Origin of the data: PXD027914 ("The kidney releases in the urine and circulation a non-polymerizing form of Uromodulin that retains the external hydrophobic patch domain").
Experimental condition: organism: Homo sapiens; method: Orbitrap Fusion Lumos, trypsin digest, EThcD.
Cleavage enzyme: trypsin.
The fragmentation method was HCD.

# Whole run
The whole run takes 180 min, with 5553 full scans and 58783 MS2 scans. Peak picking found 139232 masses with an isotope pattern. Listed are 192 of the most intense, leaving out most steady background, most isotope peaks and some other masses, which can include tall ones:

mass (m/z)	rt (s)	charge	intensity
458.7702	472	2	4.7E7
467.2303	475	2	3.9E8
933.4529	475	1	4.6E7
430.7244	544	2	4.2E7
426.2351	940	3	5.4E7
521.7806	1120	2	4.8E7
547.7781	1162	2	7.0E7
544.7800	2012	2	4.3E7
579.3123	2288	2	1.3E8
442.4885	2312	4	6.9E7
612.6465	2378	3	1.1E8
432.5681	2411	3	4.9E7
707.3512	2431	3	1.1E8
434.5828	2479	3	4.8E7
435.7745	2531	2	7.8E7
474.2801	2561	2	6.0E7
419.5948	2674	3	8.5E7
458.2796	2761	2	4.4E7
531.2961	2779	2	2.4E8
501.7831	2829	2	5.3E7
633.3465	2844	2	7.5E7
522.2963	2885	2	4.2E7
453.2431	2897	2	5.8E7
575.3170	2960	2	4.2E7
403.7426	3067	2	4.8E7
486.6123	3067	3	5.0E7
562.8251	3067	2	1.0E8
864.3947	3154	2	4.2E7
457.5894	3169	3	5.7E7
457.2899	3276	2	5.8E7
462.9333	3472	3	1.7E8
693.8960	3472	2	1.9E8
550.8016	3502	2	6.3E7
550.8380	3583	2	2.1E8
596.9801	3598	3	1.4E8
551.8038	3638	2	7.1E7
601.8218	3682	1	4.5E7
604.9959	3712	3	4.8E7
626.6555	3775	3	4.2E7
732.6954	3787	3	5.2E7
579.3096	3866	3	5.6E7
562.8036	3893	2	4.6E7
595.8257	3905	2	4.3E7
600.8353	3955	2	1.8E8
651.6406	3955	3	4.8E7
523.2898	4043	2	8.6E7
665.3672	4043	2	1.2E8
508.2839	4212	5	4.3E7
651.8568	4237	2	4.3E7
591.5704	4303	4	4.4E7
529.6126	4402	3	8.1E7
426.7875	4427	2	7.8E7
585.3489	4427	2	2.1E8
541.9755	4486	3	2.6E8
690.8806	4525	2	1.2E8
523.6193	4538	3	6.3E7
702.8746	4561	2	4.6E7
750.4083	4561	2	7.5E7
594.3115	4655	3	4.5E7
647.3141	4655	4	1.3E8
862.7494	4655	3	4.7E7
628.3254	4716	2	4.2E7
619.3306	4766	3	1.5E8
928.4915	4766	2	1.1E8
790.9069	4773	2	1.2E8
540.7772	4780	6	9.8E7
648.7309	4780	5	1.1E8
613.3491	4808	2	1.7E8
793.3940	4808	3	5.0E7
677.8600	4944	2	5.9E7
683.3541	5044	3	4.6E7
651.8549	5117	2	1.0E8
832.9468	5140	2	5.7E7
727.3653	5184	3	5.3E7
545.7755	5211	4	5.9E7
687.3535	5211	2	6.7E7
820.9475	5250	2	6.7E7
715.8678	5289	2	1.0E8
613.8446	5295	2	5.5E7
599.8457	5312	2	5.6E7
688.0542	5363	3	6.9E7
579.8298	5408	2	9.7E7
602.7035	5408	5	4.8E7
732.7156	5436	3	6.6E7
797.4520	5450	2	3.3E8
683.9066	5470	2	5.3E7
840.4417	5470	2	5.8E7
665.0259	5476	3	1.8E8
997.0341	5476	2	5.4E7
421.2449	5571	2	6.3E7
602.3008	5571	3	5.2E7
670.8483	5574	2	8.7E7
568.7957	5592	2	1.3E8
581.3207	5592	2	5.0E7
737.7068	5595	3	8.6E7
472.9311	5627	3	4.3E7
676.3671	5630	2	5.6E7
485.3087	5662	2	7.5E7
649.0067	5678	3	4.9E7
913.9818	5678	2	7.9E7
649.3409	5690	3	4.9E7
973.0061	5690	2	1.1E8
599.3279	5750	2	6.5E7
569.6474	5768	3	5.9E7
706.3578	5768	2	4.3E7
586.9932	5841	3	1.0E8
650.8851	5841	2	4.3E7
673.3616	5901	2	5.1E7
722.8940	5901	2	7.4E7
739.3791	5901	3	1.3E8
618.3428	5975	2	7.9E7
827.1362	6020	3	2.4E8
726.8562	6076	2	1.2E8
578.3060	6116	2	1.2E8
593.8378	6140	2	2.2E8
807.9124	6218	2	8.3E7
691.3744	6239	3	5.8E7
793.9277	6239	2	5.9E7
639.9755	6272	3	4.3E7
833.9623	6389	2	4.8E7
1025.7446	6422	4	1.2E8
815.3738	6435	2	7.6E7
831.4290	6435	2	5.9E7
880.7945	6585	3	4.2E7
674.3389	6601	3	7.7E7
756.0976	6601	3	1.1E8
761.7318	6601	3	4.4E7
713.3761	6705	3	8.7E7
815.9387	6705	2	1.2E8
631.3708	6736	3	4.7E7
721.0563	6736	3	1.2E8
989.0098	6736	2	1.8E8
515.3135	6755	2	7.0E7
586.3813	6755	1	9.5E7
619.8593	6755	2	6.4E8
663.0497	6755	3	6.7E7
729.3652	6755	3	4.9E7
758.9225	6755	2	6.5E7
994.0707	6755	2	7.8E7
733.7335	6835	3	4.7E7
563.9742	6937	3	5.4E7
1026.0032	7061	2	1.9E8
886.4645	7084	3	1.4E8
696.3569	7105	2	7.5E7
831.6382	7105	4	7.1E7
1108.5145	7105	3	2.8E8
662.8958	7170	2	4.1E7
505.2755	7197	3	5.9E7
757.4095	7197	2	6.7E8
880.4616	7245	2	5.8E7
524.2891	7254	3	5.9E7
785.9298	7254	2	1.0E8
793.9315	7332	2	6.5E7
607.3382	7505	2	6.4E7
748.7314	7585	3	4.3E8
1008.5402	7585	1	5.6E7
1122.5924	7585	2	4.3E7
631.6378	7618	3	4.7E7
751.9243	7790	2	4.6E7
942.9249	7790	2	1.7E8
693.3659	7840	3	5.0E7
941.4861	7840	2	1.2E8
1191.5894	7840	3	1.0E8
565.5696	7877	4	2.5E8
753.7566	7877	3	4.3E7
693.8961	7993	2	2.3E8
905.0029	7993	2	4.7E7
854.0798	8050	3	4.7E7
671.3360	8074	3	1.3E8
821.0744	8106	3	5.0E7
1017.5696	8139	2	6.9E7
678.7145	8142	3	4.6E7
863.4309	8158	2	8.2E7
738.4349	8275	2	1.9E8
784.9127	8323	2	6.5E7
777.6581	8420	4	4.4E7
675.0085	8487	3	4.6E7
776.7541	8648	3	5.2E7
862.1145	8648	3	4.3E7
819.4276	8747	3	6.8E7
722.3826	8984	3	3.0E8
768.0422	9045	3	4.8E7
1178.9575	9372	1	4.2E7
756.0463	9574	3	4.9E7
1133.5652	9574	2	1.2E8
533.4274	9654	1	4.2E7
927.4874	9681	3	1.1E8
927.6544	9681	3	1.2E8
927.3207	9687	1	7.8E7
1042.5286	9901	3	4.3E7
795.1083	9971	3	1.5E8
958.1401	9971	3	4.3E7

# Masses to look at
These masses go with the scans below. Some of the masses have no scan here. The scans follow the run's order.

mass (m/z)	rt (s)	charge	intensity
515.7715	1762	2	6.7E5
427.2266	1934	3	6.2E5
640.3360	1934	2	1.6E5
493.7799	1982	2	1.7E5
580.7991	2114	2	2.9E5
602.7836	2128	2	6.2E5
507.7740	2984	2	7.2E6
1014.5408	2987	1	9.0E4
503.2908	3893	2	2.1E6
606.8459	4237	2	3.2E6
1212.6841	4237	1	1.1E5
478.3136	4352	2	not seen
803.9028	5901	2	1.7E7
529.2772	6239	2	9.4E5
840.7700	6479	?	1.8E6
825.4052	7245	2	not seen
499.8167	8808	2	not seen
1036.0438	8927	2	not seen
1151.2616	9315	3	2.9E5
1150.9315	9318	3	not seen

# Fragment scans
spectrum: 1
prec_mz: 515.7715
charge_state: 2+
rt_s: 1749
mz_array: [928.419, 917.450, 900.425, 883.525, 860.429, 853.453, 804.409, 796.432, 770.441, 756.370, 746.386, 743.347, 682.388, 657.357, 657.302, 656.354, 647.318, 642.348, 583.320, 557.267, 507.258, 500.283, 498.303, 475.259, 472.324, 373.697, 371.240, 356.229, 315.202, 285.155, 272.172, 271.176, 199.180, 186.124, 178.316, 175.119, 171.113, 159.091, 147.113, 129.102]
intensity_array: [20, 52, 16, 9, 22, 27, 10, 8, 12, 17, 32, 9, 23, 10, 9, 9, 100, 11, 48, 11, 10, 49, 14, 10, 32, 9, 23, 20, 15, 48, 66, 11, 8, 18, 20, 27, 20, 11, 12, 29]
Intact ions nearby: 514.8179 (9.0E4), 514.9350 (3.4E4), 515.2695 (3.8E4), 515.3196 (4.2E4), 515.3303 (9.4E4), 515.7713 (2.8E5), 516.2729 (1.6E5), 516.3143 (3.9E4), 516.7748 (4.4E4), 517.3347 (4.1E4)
Peak labels:
175.12 y1 +R
272.17 y2 +P
371.24 y3 +V
500.28 y4 +E
647.32 y5 +M[Oxidation]
746.39 y6 +V
373.70 y6++
860.43 y7 +N
917.45 y8 +G
171.11 b2 +LG
285.16 b3 +N
583.32 y5-CH4SO
682.39 y6-CH4SO
796.43 y7-CH4SO
853.45 y8-CH4SO
900.43 y8-NH3
507.26 parent-NH3++
Sequence: LGNVM[Oxidation]EVPR (99%)

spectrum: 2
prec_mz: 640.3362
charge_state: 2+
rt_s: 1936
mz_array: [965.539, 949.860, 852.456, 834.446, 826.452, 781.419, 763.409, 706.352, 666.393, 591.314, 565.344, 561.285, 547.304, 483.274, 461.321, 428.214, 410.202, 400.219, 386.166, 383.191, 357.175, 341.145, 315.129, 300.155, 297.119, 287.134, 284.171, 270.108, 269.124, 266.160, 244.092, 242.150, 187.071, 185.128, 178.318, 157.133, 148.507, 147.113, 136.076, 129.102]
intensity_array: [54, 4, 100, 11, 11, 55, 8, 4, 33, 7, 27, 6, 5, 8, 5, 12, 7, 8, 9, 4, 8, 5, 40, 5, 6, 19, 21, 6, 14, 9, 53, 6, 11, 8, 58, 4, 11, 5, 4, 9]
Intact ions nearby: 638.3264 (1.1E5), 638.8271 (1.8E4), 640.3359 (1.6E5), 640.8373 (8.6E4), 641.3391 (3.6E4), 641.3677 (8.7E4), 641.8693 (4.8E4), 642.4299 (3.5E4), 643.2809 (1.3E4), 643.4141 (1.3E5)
Peak labels:
147.11 y1 +K
284.17 y2 +H
565.34 y5 +PAL
666.39 y6 +T
781.42 y7 +D
852.46 y8 +A
965.54 y9 +L
483.27 y9++
547.30 y11++ +GA
187.07 b2 +AD
244.09 b3 +G
315.13 b4 +A
428.21 b5 +L
129.10 y1-H2O
266.16 y2-H2O
763.41 y7-H2O
834.45 y8-H2O
297.12 b4-H2O
410.20 b5-H2O
287.13 a4
400.22 a5
157.13 AL-CO internal
185.13 AL internal
242.15 GAL internal
300.16 LAD internal
357.18 DGAL internal
Sequence: ADGALADTPALHK (99%)

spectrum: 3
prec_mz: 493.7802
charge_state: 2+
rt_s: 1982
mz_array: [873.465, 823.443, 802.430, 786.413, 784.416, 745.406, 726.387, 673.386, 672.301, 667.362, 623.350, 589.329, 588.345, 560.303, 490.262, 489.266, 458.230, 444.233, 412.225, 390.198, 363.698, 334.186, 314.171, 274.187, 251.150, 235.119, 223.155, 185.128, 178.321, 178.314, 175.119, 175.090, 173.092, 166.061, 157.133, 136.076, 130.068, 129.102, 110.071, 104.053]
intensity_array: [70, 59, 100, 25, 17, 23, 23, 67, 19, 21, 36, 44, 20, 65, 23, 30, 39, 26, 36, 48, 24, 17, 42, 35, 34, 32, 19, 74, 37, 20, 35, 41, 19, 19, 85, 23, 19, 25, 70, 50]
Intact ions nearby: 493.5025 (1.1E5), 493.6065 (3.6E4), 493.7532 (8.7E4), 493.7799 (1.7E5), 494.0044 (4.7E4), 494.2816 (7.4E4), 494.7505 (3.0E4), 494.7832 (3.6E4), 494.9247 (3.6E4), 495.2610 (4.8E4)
Peak labels:
390.20 y3 +NEK
489.27 y4 +V
560.30 y5 +A
673.39 y6 +L
802.43 y7 +E
873.47 y8 +A
185.13 b2 +LA
314.17 b3 +E
129.10 y1-H2O
784.42 y7-H2O
157.13 a2
Sequence: LAELAVNEK (99%)

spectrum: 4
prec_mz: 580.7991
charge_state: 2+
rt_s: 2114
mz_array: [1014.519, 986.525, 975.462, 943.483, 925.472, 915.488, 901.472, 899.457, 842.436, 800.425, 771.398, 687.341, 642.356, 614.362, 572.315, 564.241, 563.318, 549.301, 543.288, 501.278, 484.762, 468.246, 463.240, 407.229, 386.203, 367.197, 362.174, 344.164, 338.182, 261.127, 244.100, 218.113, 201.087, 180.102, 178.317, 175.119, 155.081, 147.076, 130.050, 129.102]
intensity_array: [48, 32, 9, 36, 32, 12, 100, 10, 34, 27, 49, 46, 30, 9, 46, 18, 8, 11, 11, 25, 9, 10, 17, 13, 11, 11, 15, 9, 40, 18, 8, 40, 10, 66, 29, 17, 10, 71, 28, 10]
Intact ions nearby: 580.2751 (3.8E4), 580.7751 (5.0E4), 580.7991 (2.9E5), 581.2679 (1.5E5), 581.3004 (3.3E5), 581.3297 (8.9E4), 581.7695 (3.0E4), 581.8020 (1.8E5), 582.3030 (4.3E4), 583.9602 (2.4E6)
Peak labels:
147.08 y1 +Q
218.11 y2 +A
543.29 b5
642.36 b6 +V
771.40 b7 +E
386.20 b7++
842.44 b8 +A
943.48 b9 +T
1014.52 b10 +A
130.05 y1-NH3
201.09 y2-NH3
925.47 b9-H2O
463.24 b9-H2O++
614.36 a6
915.49 a9
986.53 a10
Sequence: RVEASVEATAQ (99%)
Apparently also in the isolation window: LM[Oxidation]TLDAPTQR [z=2] - y1 175.12, b2 261.13, b3 362.17, y4 501.28, y5 572.32, y6 687.34, y7 800.43, y8 901.47

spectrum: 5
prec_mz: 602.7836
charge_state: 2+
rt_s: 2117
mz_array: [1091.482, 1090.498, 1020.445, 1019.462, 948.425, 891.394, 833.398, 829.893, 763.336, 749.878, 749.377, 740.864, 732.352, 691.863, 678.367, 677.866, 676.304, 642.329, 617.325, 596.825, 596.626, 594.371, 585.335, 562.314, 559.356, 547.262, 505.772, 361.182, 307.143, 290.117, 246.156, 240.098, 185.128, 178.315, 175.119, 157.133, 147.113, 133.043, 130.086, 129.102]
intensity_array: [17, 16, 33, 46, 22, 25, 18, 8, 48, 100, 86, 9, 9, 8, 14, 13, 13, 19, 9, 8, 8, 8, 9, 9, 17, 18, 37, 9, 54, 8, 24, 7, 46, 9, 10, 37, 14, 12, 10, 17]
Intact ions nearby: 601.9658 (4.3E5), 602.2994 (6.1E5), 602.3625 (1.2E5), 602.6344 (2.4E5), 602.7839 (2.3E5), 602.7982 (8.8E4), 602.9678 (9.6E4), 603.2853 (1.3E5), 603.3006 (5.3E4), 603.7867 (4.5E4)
Peak labels:
175.12 y1 +R
246.16 y2 +A
361.18 y3 +D
547.26 y4 +W
676.30 y5 +E
1091.48 y9
Sequence: LSEQAEWDAR (90%)

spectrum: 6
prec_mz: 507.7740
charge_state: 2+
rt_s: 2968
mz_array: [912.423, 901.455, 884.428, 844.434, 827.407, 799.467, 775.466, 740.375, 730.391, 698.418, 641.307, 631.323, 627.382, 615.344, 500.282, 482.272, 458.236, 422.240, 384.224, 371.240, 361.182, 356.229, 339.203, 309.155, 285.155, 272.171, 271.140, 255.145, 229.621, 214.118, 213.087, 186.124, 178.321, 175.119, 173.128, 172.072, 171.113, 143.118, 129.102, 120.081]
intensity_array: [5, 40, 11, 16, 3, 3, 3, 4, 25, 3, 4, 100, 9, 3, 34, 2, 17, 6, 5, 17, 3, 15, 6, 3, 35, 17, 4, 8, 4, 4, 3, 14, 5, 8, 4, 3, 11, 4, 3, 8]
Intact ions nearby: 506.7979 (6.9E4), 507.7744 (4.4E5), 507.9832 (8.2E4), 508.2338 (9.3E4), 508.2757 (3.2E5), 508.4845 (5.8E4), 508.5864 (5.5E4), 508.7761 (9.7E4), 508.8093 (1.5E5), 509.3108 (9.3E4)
Compared with scan 1, this peptide measures about 15.99 Da lighter. The peaks in common include that scan's b2, b3, y1, y2, y3 and y4. Shifted by that mass: that scan's y5 to 631.32, y6 to 730.39, y7 to 844.43, y8 to 901.46.
Peak labels:
175.12 y1 +R
272.17 y2 +P
371.24 y3 +V
500.28 y4 +E
631.32 y5 +M
730.39 y6 +V
844.43 y7 +N
901.46 y8 +G
171.11 b2 +LG
285.16 b3 +N
384.22 b4 +V
255.15 y2-NH3
482.27 y4-H2O
827.41 y7-NH3
884.43 y8-NH3
143.12 a2
356.23 a4
172.07 GN internal
186.12 NV-CO internal
214.12 NV internal
271.14 GNV internal
Sequence: LGNVMEVPR (99%)

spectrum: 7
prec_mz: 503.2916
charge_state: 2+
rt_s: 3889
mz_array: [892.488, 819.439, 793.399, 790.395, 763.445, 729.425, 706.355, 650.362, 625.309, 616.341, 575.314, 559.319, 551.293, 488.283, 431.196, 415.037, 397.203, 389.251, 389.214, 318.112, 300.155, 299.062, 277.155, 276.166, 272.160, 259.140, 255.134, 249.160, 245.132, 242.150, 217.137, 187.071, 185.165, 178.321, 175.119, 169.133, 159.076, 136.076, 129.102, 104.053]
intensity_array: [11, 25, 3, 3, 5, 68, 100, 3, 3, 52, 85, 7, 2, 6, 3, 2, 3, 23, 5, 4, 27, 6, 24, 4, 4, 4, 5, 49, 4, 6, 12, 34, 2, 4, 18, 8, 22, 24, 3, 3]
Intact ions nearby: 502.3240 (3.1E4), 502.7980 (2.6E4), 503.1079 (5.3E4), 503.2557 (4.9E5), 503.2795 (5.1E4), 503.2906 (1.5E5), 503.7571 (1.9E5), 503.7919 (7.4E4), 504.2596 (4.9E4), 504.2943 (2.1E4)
Peak labels:
175.12 y1 +R
389.21 y3 +VD
488.28 y4 +V
559.32 y5 +A
616.34 y6 +G
729.43 y7 +L
892.49 y8 +Y
277.16 b2 +LY
249.16 a2
242.15 LGA internal
136.08 imm. Y
Sequence: LYLGAVVDR (99%)

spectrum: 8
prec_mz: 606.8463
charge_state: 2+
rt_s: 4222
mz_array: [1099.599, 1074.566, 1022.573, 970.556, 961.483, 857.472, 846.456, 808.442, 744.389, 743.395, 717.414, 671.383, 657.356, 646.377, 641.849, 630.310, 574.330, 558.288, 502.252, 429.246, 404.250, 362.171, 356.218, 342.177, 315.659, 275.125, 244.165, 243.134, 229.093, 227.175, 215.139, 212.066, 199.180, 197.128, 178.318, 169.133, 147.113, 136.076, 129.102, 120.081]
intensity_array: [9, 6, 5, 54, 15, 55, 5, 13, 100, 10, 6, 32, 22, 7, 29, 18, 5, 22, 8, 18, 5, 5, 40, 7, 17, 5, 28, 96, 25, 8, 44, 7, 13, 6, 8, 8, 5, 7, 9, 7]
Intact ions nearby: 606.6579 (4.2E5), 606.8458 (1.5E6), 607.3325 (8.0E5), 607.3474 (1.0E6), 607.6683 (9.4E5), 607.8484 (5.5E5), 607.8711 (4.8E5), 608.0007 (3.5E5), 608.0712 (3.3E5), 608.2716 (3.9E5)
Peak labels:
147.11 y1 +K
244.17 y2 +P
429.25 y4 +GQ
558.29 y5 +E
657.36 y6 +V
744.39 y7 +S
857.47 y8 +L
970.56 y9 +L
1099.60 y10 +E
243.13 b2 +LE
356.22 b3 +L
129.10 y1-H2O
215.14 a2
199.18 LL-CO internal
227.18 LL internal
Sequence: LELLSVEGQPK (99%)
Apparently also in the isolation window: NNIPVPYTIHPGQTIR [z=3] - b2 229.09, b3 342.18, y5 574.33, y6 671.38, y7 808.44, y9 1022.57

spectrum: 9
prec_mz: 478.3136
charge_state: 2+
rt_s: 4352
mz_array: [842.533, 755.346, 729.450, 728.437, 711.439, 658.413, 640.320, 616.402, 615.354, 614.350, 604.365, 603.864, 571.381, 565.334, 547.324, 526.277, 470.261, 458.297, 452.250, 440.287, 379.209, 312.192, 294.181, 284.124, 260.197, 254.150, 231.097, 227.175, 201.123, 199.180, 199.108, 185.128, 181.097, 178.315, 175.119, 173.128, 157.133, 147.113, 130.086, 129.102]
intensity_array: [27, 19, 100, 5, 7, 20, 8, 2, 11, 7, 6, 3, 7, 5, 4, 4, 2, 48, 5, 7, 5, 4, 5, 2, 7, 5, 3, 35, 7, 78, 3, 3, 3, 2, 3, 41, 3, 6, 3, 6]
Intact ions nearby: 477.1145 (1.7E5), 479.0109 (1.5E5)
Peak labels:
147.11 y1 +K
260.20 y2 +I
458.30 y4 +PT
571.38 y5 +L
658.41 y6 +S
729.45 y7 +A
842.53 y8 +L
227.18 b2 +IL
129.10 y1-H2O
130.09 y1-NH3
440.29 y4-H2O
711.44 y7-H2O
199.18 a2
157.13 LA-CO internal
173.13 SL-CO internal
181.10 PT-H2O internal
185.13 LA internal
199.11 PT internal
201.12 SL internal
294.18 LPT-H2O internal
312.19 LPT internal
Sequence: ILASLPTIK (99%)

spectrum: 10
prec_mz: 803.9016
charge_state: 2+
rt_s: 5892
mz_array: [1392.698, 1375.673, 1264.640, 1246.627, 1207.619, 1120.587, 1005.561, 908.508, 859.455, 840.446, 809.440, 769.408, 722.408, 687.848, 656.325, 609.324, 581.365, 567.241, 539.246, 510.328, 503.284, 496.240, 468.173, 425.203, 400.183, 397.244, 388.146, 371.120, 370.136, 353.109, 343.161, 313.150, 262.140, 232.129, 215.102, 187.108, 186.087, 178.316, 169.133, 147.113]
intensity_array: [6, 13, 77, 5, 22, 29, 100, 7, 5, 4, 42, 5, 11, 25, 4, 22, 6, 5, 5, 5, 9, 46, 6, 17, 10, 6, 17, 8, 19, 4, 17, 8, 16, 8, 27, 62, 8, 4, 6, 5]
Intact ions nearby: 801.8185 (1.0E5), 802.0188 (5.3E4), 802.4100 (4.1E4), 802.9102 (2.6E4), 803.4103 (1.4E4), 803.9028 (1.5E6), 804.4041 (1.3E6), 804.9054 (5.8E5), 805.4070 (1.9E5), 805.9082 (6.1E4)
Peak labels:
147.11 y1 +K
262.14 y2 +D
425.20 y3 +Y
496.24 y4 +A
609.32 y5 +I
722.41 y6 +L
809.44 y7 +S
908.51 y8 +V
1005.56 y9 +P
503.28 y9++
1120.59 y10 +D
1207.62 y11 +S
1264.64 y12 +G
1392.70 y13 +Q
215.10 b2 +DV
343.16 b3 +Q
400.18 b4 +G
1246.63 y12-H2O
1375.67 y13-NH3
687.85 y13-H2O++
187.11 a2
186.09 QG internal
388.15 QGSD internal
397.24 PVSL internal
510.33 PVSLI internal
581.37 PVSLIA internal
Sequence: DVQGSDPVSLIAYDK (99%)

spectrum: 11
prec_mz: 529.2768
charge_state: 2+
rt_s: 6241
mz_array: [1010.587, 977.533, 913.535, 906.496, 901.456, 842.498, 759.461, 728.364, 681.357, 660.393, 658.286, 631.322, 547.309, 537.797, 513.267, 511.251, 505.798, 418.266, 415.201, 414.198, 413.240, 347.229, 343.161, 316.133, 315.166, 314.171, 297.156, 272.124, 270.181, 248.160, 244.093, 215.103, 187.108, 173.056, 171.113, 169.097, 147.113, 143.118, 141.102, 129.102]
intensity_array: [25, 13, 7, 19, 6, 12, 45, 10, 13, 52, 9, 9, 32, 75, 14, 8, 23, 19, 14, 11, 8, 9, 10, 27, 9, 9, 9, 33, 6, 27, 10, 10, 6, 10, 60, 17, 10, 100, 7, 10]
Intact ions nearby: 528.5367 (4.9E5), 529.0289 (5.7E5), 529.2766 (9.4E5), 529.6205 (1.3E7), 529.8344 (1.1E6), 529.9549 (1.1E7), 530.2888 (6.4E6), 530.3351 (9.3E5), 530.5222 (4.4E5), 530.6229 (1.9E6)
Peak labels:
631.32 y5
901.46 y8 +GNV
129.10 a1
Sequence: [Carbamyl]-LGNVMEVPR (35%); else DGPQLVLC[Carbamidomethyl]R (15%)
More than one sequence is compatible with the scan.

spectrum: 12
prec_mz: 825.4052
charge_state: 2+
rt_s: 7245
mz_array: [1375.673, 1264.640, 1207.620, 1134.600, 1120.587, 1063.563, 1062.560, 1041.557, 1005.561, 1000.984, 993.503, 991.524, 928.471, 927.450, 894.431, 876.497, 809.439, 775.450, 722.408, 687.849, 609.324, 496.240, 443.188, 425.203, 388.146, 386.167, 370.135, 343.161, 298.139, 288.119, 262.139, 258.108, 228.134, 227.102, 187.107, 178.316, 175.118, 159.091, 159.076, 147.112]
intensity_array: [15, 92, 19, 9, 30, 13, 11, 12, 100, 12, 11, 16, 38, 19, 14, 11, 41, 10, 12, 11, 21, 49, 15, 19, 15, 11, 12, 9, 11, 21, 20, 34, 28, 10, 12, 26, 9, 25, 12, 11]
Relative to scan 10, this peptide measures about 43.01 Da heavier. Shared peaks include that scan's y4, y5, y6, y7, y9, y10, y11 and y12. Moved by the same mass: scan 10's b2 to 258.11, b3 to 386.17, b4 to 443.19.
Peak labels:
147.11 y1 +K
262.14 y2 +D
425.20 y3 +Y
496.24 y4 +A
609.32 y5 +I
722.41 y6 +L
809.44 y7 +S
1005.56 y9 +PV
1120.59 y10 +D
1207.62 y11 +S
1264.64 y12 +G
258.11 b2 +[Carbamyl]-DV
386.17 b3 +Q
443.19 b4 +G
1375.67 y13-NH3
687.85 y13-H2O++
187.11 VS internal
228.13 VQ internal
388.15 QGSD internal
Sequence: [Carbamyl]-DVQGSDPVSLIAYDK (85%)

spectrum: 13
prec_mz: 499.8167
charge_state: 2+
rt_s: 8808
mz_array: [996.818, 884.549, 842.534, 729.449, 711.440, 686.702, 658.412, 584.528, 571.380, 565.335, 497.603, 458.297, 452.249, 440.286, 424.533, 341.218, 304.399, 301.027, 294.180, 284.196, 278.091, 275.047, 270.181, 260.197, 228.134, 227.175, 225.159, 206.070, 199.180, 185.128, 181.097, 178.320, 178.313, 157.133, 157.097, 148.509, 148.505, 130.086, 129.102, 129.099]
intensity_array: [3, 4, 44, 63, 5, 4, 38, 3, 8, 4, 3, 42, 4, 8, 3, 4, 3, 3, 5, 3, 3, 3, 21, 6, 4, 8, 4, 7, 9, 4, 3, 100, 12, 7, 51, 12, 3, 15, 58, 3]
Relative to scan 9, the neutral mass is about 43.01 Da heavier. Shared peaks include that scan's y2, y4, y5, y6, y7 and y8. Shifted by that mass: scan 9's b2 to 270.18.
Peak labels:
260.20 y2 +IK
458.30 y4 +PT
571.38 y5 +L
658.41 y6 +S
729.45 y7 +A
842.53 y8 +L
157.10 b1 +[Carbamyl]-I
270.18 b2 +L
341.22 b3 +A
130.09 y1-NH3
440.29 y4-H2O
711.44 y7-H2O
129.10 a1
157.13 LA-CO internal
185.13 LA internal
Sequence: [Carbamyl]-ILASLPTIK (85%)

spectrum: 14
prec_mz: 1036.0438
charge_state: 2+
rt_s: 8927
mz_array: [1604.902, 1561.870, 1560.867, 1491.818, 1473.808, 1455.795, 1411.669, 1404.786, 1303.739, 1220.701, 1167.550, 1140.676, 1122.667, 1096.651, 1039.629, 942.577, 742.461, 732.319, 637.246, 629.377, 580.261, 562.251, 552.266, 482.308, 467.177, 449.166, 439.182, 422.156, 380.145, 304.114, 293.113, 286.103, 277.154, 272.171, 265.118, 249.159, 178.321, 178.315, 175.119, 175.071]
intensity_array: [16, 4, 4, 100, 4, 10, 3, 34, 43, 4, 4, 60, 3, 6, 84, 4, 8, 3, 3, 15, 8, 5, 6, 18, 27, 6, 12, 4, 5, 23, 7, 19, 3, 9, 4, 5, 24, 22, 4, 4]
Peak labels:
175.12 y1 +R
272.17 y2 +P
482.31 y4 +PI
629.38 y5 +F
742.46 y6 +L
942.58 y8 +SL
1039.63 y9 +P
1140.68 y10 +T
1303.74 y11 +Y
1404.79 y12 +T
1491.82 y13 +S
1604.90 y14 +I
175.07 b2 +SS
304.11 b3 +E
467.18 b4 +Y
580.26 b5 +I
1122.67 y10-H2O
1473.81 y13-H2O
286.10 b3-H2O
449.17 b4-H2O
562.25 b5-H2O
439.18 a4
552.27 a5
249.16 YI-CO internal
265.12 TY internal
277.15 YI internal
293.11 EY internal
380.15 SEY internal
Sequence: SSEYISTYTPSLLFPIPR (99%)

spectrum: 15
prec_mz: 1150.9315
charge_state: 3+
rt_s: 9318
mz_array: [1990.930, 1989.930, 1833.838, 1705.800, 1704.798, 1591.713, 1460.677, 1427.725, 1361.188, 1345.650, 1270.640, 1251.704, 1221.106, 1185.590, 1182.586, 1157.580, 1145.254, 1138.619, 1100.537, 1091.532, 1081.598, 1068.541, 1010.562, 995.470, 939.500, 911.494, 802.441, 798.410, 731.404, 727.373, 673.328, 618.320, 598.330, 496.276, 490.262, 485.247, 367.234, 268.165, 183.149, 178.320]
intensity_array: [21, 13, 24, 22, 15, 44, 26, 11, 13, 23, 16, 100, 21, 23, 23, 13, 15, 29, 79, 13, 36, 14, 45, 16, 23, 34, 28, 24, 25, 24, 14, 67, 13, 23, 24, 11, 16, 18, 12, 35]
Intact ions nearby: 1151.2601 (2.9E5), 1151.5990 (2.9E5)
Peak labels:
490.26 y5
618.32 y7 +GA
731.40 y8 +I
802.44 y9 +A
939.50 y10 +H
1068.54 y11 +E
1182.59 y12 +N
1345.65 y13 +Y
673.33 y13++
1460.68 y14 +D
1591.71 y15 +M
1704.80 y16 +I
1833.84 y17 +E
1989.93 y19 +GV
995.47 y19++
1100.54 y21++ +PI
1185.59 y23++ +GL
1221.11 y24++ +A
1270.64 y25++ +V
485.25 b6
598.33 b7 +L
727.37 b8 +E
798.41 b9 +A
911.49 b10 +L
1010.56 b11 +V
1081.60 b12 +A
1138.62 b13 +G
1251.70 b14 +L
1091.53 y21-H2O++
1145.25 parent-NH3+++
268.17 GLP internal
367.23 PIGV internal
496.28 PIGVE internal
1705.80 y16 M+1
1990.93 y19 M+1
Sequence: GKGNGALEALVAGLPIGVEIMDYNEHAIGAGTNAK (99%)

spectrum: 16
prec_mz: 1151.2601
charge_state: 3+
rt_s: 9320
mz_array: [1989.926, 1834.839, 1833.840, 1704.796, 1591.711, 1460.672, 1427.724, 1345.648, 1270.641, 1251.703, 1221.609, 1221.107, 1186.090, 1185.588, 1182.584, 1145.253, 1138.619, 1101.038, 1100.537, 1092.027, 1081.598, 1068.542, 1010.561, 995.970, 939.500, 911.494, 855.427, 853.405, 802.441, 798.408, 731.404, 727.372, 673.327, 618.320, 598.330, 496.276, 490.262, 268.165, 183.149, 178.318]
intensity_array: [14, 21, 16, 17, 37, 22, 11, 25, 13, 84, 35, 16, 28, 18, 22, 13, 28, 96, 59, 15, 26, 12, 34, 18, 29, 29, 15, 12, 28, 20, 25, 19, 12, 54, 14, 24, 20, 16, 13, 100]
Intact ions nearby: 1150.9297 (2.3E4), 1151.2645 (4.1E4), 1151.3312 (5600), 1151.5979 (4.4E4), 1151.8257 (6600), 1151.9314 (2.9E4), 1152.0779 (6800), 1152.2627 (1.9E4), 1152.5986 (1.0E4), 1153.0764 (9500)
Peak labels:
490.26 y5
618.32 y7 +GA
731.40 y8 +I
802.44 y9 +A
939.50 y10 +H
1068.54 y11 +E
1182.58 y12 +N
1345.65 y13 +Y
673.33 y13++
1460.67 y14 +D
1591.71 y15 +M
1704.80 y16 +I
1833.84 y17 +E
1989.93 y19 +GV
1100.54 y21++ +PI
1185.59 y23++ +GL
1221.11 y24++ +A
1270.64 y25++ +V
598.33 b7
727.37 b8 +E
798.41 b9 +A
911.49 b10 +L
1010.56 b11 +V
1081.60 b12 +A
1138.62 b13 +G
1251.70 b14 +L
1092.03 y21-NH3++
1145.25 parent-NH3+++
268.17 GLP internal
496.28 PIGVE internal
1101.04 y21++ M+1
1186.09 y23++ M+1
1221.61 y24++ M+1
1834.84 y17 M+1
Sequence: GKGNGALEALVAGLPIGVEIMDYNEHAIGAGTNAK as its M+1 isotope (99%)

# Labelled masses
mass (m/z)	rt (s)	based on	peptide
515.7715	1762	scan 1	LGNVM[Oxidation]EVPR
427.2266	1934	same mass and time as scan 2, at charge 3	ADGALADTPALHK
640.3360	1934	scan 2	ADGALADTPALHK
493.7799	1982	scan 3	LAELAVNEK
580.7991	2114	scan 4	RVEASVEATAQ
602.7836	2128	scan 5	LSEQAEWDAR
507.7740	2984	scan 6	LGNVMEVPR
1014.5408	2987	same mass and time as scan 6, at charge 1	LGNVMEVPR
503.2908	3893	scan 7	LYLGAVVDR
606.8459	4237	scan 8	LELLSVEGQPK
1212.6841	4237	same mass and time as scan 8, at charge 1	LELLSVEGQPK
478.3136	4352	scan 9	ILASLPTIK
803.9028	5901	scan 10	DVQGSDPVSLIAYDK
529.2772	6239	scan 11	[Carbamyl]-LGNVMEVPR (only a guess)
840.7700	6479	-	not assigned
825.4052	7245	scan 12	[Carbamyl]-DVQGSDPVSLIAYDK
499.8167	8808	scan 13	[Carbamyl]-ILASLPTIK
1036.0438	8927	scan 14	SSEYISTYTPSLLFPIPR
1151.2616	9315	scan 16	GKGNGALEALVAGLPIGVEIMDYNEHAIGAGTNAK as its M+1 isotope
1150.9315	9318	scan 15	GKGNGALEALVAGLPIGVEIMDYNEHAIGAGTNAK